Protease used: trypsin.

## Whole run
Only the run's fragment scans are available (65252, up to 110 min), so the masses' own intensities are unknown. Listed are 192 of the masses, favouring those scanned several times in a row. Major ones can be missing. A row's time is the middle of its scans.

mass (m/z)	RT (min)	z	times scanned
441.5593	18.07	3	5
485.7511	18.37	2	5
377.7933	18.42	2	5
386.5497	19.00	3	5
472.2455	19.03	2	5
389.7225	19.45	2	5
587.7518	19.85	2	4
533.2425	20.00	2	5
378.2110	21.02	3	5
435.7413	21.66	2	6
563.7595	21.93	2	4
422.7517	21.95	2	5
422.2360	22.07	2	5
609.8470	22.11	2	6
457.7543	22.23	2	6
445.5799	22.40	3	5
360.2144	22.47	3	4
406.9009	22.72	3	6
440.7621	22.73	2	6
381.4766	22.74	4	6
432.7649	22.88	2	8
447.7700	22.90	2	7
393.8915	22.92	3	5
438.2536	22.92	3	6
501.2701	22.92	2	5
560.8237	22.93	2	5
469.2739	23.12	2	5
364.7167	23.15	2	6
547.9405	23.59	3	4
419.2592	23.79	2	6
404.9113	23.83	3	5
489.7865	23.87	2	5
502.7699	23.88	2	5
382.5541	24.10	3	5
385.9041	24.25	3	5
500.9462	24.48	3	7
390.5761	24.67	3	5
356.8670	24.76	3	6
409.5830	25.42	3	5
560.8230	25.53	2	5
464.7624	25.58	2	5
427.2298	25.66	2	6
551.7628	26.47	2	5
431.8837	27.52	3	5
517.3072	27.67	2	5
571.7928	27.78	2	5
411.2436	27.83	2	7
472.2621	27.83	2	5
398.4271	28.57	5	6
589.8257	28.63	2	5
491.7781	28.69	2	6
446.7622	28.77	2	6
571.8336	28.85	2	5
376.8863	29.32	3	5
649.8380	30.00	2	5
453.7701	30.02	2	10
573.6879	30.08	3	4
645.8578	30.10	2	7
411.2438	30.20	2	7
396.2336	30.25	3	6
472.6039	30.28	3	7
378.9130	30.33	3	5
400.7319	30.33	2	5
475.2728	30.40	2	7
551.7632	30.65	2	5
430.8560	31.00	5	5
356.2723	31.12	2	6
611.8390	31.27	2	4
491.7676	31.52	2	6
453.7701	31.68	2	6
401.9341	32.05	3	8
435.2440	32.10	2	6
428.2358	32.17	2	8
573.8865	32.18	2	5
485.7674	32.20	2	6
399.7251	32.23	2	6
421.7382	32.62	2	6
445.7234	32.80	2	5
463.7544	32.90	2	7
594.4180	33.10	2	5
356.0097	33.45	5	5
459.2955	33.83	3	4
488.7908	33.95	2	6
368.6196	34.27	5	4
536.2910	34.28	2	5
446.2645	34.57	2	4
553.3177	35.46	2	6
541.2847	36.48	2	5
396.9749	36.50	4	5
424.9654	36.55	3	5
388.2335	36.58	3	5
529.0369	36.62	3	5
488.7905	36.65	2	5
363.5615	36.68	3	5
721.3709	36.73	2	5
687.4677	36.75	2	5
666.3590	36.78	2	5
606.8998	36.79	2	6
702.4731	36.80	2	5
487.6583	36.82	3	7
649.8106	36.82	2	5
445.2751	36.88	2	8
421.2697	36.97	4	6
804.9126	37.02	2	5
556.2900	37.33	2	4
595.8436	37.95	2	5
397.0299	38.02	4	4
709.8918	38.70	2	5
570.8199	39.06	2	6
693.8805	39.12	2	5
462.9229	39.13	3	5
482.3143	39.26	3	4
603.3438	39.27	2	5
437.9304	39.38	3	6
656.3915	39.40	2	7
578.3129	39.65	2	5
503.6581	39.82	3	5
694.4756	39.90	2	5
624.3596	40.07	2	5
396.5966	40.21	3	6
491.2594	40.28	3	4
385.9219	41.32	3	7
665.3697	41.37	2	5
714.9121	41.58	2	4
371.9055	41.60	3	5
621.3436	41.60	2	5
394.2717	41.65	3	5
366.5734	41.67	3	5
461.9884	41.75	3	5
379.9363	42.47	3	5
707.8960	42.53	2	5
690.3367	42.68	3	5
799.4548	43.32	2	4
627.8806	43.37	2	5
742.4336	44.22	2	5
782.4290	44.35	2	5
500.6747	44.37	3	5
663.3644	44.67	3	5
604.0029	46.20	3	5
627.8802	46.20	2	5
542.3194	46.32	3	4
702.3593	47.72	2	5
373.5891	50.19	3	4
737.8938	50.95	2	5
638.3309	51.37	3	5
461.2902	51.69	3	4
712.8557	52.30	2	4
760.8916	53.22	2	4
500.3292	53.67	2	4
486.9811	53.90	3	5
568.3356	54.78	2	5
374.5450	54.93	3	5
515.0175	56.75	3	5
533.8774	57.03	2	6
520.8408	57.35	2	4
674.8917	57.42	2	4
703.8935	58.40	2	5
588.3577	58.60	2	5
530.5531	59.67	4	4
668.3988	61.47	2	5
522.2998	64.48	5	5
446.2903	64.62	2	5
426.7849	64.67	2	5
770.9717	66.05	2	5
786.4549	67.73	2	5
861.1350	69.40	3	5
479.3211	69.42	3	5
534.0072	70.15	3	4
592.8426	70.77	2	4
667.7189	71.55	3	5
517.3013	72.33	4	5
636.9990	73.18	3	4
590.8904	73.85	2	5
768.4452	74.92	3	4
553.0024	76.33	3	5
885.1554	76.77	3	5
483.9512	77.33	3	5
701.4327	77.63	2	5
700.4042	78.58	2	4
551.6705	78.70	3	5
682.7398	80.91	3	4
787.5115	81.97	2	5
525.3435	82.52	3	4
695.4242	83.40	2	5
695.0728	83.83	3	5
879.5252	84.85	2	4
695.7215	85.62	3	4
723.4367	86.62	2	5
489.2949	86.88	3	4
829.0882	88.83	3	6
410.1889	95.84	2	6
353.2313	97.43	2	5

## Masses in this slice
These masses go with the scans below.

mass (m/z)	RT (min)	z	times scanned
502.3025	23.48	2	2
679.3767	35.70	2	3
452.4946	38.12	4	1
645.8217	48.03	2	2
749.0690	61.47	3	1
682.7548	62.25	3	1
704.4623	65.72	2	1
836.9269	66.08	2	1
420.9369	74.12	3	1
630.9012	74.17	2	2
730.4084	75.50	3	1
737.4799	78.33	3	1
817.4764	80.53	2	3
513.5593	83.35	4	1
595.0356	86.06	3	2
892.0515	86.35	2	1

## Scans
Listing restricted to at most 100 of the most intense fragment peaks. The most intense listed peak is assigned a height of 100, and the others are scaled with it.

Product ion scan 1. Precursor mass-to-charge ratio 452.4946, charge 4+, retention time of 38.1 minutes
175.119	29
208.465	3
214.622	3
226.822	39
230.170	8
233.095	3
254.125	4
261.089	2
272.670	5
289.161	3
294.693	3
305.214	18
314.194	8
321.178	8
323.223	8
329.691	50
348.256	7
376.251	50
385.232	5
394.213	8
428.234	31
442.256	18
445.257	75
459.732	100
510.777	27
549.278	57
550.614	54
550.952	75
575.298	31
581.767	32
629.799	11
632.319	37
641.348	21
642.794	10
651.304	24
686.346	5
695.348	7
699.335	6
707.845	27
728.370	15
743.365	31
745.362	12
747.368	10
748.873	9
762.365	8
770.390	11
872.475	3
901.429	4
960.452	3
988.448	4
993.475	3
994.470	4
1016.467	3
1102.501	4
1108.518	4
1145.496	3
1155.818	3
Interpretation: [TMTpro]-AIREDMENVNRR, confident
Labelled peaks:
459.73: y7 2+
376.25: b1
329.69: y5 2+
632.32: b8 2+
581.77: y9 2+
428.23: y3-NH3
575.30: b7 2+
175.12: y1
510.78: b6 2+
707.85: y11-NH3 2+
651.30: y10-NH3 2+
641.35: y5-NH3
305.21: tag ion
770.39: y6-NH3
314.19: y2-NH3
321.18: y5-NH3 2+
394.21: y6 2+
323.22: b3 2+
348.26: a1
272.67: y4 2+
901.43: y7-NH3
233.10: int(ME-CO)
1145.50: y9-NH3
214.62: y3-NH3 2+
872.48: b5-NH3
261.09: int(ME)

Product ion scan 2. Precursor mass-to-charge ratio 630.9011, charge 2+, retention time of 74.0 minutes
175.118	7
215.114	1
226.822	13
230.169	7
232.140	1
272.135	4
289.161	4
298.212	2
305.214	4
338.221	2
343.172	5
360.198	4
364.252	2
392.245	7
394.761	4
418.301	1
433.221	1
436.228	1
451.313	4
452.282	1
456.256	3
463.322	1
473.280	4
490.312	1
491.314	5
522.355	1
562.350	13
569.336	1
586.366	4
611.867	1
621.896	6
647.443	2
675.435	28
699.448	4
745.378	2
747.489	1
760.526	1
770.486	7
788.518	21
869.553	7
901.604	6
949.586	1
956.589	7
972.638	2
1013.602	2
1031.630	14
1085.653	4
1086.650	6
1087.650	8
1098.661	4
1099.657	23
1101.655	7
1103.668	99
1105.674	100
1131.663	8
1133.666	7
Interpretation: [TMTpro]-SVALILAGGR, confident
Labelled peaks:
675.44: b4
788.52: b5
562.35: b3
770.49: y8
175.12: y1
869.55: y9
392.25: b1
621.90: precursor-H2O 2+
901.60: b6
343.17: y4-NH3
491.31: b2
289.16: y3
360.20: y4
272.14: y3-NH3
305.21: tag ion
699.45: y7
586.37: y6
473.28: y5
456.26: y5-NH3
972.64: b7
364.25: a1
298.21: int(ALI)
647.44: a4
760.53: a5
463.32: a2
569.34: y6-NH3
215.11: y2-NH3
232.14: y2

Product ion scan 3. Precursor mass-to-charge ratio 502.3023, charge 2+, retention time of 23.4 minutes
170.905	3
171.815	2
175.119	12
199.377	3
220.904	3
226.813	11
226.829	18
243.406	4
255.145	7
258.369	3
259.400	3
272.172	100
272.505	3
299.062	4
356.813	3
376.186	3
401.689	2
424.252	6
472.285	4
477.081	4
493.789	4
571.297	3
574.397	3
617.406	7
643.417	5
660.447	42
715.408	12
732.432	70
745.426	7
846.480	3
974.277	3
Interpretation: no reliable match

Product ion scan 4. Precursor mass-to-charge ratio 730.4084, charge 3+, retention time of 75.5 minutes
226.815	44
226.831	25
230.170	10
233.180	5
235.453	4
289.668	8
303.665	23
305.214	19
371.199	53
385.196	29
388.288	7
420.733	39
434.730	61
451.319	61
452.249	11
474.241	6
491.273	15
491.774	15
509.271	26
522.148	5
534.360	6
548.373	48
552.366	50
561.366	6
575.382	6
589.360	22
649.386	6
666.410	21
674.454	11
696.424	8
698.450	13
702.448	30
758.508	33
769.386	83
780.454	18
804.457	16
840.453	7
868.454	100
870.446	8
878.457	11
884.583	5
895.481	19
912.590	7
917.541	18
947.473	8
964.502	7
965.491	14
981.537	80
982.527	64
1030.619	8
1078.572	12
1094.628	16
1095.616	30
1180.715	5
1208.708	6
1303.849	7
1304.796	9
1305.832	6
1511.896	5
Interpretation: [TMTpro]-M[Oxidation]GPYVLIISDNNTK[TMTpro], confident
Labelled peaks:
868.45: b5
769.39: b4
981.54: b6
451.32: y1
552.37: y2
509.27: b2
666.41: y3
305.21: tag ion
895.48: y5
780.45: y4
917.54: b6-CH4SO
804.46: b5-CH4SO
1094.63: b7
965.49: y6-NH3
1078.57: y7-NH3
878.46: y5-NH3
452.25: b1
1030.62: b7-CH4SO
964.50: y6-H2O
649.39: y3-NH3
534.36: y2-H2O

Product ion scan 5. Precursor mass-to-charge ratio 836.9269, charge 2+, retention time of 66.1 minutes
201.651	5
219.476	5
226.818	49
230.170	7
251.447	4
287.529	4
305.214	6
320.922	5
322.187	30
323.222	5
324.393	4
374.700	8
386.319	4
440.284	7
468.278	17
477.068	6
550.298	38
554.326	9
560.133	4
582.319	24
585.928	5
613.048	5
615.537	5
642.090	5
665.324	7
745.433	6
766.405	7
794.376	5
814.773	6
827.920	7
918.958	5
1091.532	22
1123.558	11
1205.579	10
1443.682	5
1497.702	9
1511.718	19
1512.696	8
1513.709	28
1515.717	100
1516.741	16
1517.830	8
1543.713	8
Interpretation: [TMTpro]-YNPSIEDVEFR, confident
Labelled peaks:
550.30: y4
322.19: y2
582.32: b2
1091.53: y9
468.28: b1
1123.56: b7
1205.58: y10
554.33: a2
665.32: y5
440.28: a1
827.92: precursor-H2O 2+
766.41: b4
305.21: tag ion

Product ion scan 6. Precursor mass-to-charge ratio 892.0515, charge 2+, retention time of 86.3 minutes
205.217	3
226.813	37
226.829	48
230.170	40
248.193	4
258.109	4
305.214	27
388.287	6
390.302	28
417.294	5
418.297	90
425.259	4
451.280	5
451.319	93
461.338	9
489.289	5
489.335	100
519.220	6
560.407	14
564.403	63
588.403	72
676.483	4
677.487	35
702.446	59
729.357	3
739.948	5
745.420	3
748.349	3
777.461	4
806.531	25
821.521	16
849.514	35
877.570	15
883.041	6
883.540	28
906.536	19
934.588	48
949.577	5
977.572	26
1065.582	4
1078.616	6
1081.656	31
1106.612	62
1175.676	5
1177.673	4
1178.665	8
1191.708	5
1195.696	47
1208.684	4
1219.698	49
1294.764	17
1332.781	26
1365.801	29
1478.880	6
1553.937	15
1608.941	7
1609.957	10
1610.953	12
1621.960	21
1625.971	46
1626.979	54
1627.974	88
Interpretation: [TMTpro]-LAVNFGAEILK[TMTpro], confident
Labelled peaks:
489.34: b2
451.32: y1
418.30: b1
588.40: b3
564.40: y2
1106.61: b8
702.45: b4
1219.70: b9
934.59: y6
1195.70: y8
849.51: b5
677.49: y3
1081.66: y7
1365.80: y10
390.30: a1
883.54: precursor-NH3 2+
305.21: tag ion
1332.78: b10
977.57: b7
806.53: y4
906.54: b6
1294.76: y9
821.52: a5
877.57: y5
560.41: a3
461.34: a2
1178.67: y8-NH3
883.04: precursor-H2O 2+
1078.62: a8
1191.71: a9
949.58: a7
258.11: int(GAE)

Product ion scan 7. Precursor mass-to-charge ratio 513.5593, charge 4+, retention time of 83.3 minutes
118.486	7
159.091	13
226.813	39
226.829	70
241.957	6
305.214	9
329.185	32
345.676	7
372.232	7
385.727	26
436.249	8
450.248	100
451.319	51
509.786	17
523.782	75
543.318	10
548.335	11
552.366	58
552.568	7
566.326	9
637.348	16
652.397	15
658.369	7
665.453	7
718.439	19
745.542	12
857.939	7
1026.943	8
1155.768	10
Interpretation: [TMTpro]-THNLEFINILTK[TMTpro], confident
Labelled peaks:
450.25: b5 2+
523.78: b6 2+
552.37: y2
451.32: y1
329.19: b3 2+
385.73: b4 2+
637.35: b8 2+
543.32: b2
305.21: tag ion
665.45: y3

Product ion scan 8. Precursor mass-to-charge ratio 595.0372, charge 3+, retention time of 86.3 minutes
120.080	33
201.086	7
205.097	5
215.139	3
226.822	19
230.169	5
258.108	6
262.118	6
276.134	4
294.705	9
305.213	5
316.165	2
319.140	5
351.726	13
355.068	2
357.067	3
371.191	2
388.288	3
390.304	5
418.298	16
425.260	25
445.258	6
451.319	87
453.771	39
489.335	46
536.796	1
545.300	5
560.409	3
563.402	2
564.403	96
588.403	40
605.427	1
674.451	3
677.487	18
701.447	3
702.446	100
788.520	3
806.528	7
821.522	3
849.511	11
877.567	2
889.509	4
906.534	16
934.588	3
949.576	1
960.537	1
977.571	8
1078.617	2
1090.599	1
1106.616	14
The same neutral mass as scan 6, at another charge and at about the same time. The peaks in common include scan 6's b7, b8, y1, y2, y3, y4, y5 and y6.
Interpretation: [TMTpro]-LAVNFGAEILK[TMTpro], confident
Labelled peaks:
702.45: b4
564.40: y2
451.32: y1
489.34: b2
588.40: b3
120.08: F immonium
677.49: y3
906.53: b6
418.30: b1
1106.62: b8
849.51: b5
977.57: b7
806.53: y4
201.09: int(AE)
258.11: int(GAE)
262.12: int(NF)
319.14: int(NFG)
305.21: tag ion
205.10: int(FG)
390.30: a1
889.51: b6-NH3
276.13: int(FGA)
788.52: y4-H2O
560.41: a3
674.45: a4
821.52: a5
934.59: y6
877.57: y5
1078.62: a8
371.19: int(GAEI)
949.58: a7
960.54: b7-NH3

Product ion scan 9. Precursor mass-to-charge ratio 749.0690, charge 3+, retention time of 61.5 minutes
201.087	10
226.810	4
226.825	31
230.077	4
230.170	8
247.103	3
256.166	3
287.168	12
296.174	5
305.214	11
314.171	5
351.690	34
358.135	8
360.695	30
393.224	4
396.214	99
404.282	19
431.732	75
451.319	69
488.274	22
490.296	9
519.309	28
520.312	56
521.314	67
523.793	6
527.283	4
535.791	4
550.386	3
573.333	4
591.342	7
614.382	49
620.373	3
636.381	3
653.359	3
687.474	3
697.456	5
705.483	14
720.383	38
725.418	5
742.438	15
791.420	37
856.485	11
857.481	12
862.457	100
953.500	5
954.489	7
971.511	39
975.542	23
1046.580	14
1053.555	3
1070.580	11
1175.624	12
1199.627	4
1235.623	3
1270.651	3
Interpretation: [TMTpro]-NATEAALAEVN[Deamidated]NQYK[TMTpro], tentative; or [TMTpro]-NATEAALAEVNN[Deamidated]QYK[TMTpro], tentative
The site of the modification is ambiguous.
Labelled peaks for the first candidate:
862.46: b6
451.32: y1
614.38: y2
971.51: y5
720.38: b4
791.42: b5
975.54: b7
742.44: y3
1046.58: b8
1175.62: b9
1070.58: y6
305.21: tag ion
856.49: y4
201.09: int(EA)
490.30: b2
358.14: int(N[Deamidated]NQ)
591.34: b3
954.49: y5-NH3
725.42: y3-NH3
314.17: int(LAE)
573.33: b3-H2O
230.08: int(N[Deamidated]N)
535.79: y6 2+
527.28: y6-NH3 2+
1199.63: y7
256.17: int(AAL)
1270.65: y8
1053.56: y6-NH3

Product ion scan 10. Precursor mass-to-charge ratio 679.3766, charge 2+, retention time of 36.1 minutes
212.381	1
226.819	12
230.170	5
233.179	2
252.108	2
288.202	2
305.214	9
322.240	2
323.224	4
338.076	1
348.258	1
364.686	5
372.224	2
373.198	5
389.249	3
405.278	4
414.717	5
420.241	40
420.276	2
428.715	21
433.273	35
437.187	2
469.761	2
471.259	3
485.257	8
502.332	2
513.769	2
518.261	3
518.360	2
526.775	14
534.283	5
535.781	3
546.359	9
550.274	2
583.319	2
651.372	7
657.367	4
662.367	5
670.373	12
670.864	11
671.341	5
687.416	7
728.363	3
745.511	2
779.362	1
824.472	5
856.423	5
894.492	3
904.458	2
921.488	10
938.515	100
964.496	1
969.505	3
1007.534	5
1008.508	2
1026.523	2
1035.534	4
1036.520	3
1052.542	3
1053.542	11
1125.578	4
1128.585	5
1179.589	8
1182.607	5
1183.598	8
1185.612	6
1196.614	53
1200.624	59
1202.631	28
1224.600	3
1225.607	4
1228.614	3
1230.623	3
Interpretation: [TMTpro]-N[Deamidated]NHGQITIR, confident
Labelled peaks:
938.52: y8
420.24: b1
428.72: b5 2+
526.78: b7-H2O 2+
670.37: precursor-H2O 2+
670.86: precursor-NH3 2+
921.49: y8-NH3
305.21: tag ion
485.26: b6 2+
687.42: y6
856.42: b5
824.47: y7
671.34: b3
364.69: b4 2+
534.28: b2
535.78: b7 2+
728.36: b4
389.25: y3
1052.54: b7-H2O
969.51: b6
437.19: int(NHGQ)
583.32: b8-H2O 2+
502.33: y4
288.20: y2
469.76: y8 2+
252.11: int(NH)
372.22: y3-NH3

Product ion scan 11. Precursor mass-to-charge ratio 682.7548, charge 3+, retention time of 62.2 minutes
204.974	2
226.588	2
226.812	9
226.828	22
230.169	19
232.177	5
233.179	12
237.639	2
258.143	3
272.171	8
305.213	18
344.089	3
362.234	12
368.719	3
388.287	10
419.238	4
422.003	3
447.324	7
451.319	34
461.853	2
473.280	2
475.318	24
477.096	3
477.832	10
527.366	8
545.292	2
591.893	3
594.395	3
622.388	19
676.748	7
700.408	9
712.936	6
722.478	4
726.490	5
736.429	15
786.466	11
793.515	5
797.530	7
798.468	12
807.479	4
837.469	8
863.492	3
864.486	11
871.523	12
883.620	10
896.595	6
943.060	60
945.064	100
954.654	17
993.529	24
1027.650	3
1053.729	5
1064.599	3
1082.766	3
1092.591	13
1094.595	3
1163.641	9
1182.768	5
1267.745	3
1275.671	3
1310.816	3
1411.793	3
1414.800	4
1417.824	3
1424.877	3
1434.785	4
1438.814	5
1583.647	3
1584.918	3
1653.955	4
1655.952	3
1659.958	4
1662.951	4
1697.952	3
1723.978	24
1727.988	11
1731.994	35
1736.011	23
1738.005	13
Interpretation: [TMTpro]-GLFNQEVAK[TMTpro]K[TMTpro], confident
Labelled peaks:
451.32: y1
993.53: b6
475.32: b2
622.39: b3
305.21: tag ion
954.65: y3
736.43: b4
1092.59: b7
362.23: b1
798.47: b9 2+
864.49: b5
786.47: y8 2+
883.62: y2
477.83: y3 2+
1163.64: b8
527.37: y4 2+
447.32: a2
676.75: precursor-H2O 3+
712.94: y7 2+
1053.73: y4
1182.77: y5
1424.88: y7
1064.60: a7
594.40: a3
1310.82: y6
591.89: y5 2+

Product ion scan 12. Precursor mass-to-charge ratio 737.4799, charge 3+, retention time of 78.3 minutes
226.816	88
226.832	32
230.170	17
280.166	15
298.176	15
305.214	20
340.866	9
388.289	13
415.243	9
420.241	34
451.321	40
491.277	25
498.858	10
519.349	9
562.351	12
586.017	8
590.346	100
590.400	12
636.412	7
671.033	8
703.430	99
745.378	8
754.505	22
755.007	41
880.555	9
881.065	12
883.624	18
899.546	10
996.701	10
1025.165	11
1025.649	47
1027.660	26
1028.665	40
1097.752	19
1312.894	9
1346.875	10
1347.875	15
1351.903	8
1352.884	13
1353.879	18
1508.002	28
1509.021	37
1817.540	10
Interpretation: [TMTpro]-DAVIPVTITIK[TMTpro]K[TMTpro], confident
Labelled peaks:
590.35: b3
703.43: b4
451.32: y1
420.24: b1
1508.00: y8
491.28: b2
754.51: y8 2+
305.21: tag ion
1097.75: y4
883.62: y2
280.17: int(PVT-H2O)
298.18: int(PVT)
562.35: a3
899.55: b6
996.70: y3
498.86: y3 2+
880.56: b11 2+

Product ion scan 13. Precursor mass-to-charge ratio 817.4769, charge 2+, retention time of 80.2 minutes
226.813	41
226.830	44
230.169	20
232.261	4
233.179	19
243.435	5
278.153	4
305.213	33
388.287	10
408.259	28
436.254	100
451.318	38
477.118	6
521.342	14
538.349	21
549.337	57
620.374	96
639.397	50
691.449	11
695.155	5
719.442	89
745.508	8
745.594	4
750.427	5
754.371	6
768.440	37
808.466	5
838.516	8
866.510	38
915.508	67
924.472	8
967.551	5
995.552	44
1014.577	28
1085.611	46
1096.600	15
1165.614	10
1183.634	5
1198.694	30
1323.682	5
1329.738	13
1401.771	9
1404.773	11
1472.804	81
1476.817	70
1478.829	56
Interpretation: [TMTpro]-MIAVFETSK[TMTpro], confident
Labelled peaks:
436.25: b1
620.37: b3
719.44: b4
915.51: y5
549.34: b2
639.40: y3
1085.61: y7
995.55: b6
451.32: y1
866.51: b5
768.44: y4
305.21: tag ion
1198.69: y8
408.26: a1
1014.58: y6
538.35: y2
1096.60: b7
521.34: a2
691.45: a4
1165.61: b8-H2O
838.52: a5
750.43: y4-H2O
808.47: precursor-H2O 2+
967.55: a6
1183.63: b8

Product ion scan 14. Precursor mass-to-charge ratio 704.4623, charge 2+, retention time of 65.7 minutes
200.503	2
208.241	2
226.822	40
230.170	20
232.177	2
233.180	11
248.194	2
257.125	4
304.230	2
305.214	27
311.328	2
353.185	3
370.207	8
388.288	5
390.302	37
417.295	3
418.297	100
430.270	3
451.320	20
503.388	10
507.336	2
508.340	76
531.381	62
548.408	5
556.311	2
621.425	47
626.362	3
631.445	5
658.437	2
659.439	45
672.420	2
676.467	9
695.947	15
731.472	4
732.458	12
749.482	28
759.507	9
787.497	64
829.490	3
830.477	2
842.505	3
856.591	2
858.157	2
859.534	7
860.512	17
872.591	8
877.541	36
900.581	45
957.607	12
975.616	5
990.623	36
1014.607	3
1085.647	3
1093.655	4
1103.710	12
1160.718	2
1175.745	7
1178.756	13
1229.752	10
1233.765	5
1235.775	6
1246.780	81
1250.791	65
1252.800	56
Interpretation: [TMTpro]-LIQQIGK[TMTpro], fairly confident
Labelled peaks:
418.30: b1
508.34: y2
787.50: b4
531.38: b2
621.43: y3
900.58: b5
659.44: b3
390.30: a1
990.62: y6
877.54: y5
749.48: y4
305.21: tag ion
451.32: y1
860.51: y5-NH3
695.95: precursor-NH3 2+
957.61: b6
732.46: y4-NH3
503.39: a2
759.51: a4
872.59: a5
370.21: int(IQQ)
631.45: a3
731.47: y4-H2O
257.13: int(QQ)

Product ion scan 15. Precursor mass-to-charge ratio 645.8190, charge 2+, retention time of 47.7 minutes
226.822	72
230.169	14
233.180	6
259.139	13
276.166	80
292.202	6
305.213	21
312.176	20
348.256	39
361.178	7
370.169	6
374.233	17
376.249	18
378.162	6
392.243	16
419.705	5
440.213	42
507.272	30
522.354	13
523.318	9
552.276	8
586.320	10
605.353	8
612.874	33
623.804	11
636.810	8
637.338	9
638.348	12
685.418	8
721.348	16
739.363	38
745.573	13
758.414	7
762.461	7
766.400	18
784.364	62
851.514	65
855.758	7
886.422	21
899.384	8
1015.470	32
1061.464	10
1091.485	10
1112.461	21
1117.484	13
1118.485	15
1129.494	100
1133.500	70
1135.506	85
Interpretation: [TMTpro]-SDMTFETR, confident
Labelled peaks:
276.17: y2
784.36: y6
739.36: b4
1015.47: b6
507.27: b2
886.42: b5
305.21: tag ion
721.35: b4-H2O
392.24: b1
259.14: y2-NH3
636.81: precursor-H2O 2+
552.28: y4
899.38: y7
378.16: int(TFE)

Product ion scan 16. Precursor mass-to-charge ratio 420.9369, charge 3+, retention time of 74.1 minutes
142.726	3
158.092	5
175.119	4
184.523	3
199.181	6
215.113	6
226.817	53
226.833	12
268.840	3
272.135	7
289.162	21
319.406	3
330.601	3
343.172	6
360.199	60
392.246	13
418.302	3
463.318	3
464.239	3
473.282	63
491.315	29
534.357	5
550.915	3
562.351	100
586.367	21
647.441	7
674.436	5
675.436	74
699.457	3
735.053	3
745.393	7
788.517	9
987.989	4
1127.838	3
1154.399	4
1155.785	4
The same neutral mass as scan 2, at another charge and at about the same time. Recurring here: that scan's b4, b5, y1, y3, y4, y5, y6 and y7.
Interpretation: [TMTpro]-SVALILAGGR, confident
Labelled peaks:
562.35: b3
675.44: b4
473.28: y5
360.20: y4
491.32: b2
586.37: y6
289.16: y3
392.25: b1
788.52: b5
272.14: y3-NH3
647.44: a4
343.17: y4-NH3
215.11: y2-NH3
534.36: a3
158.09: y1-NH3
175.12: y1
463.32: a2
699.46: y7

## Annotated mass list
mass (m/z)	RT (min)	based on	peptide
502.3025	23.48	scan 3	unlabelled
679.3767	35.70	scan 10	[TMTpro]-N[Deamidated]NHGQITIR
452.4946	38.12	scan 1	[TMTpro]-AIREDMENVNRR
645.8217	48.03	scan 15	[TMTpro]-SDMTFETR
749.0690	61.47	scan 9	[TMTpro]-NATEAALAEVN[Deamidated]NQYK[TMTpro] (site uncertain)
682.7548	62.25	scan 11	[TMTpro]-GLFNQEVAK[TMTpro]K[TMTpro]
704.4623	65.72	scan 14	[TMTpro]-LIQQIGK[TMTpro]
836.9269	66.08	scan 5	[TMTpro]-YNPSIEDVEFR
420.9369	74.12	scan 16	[TMTpro]-SVALILAGGR
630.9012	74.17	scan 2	[TMTpro]-SVALILAGGR
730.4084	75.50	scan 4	[TMTpro]-M[Oxidation]GPYVLIISDNNTK[TMTpro]
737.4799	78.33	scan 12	[TMTpro]-DAVIPVTITIK[TMTpro]K[TMTpro]
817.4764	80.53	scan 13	[TMTpro]-MIAVFETSK[TMTpro]
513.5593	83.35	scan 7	[TMTpro]-THNLEFINILTK[TMTpro]
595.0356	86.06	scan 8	[TMTpro]-LAVNFGAEILK[TMTpro]
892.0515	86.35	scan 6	[TMTpro]-LAVNFGAEILK[TMTpro]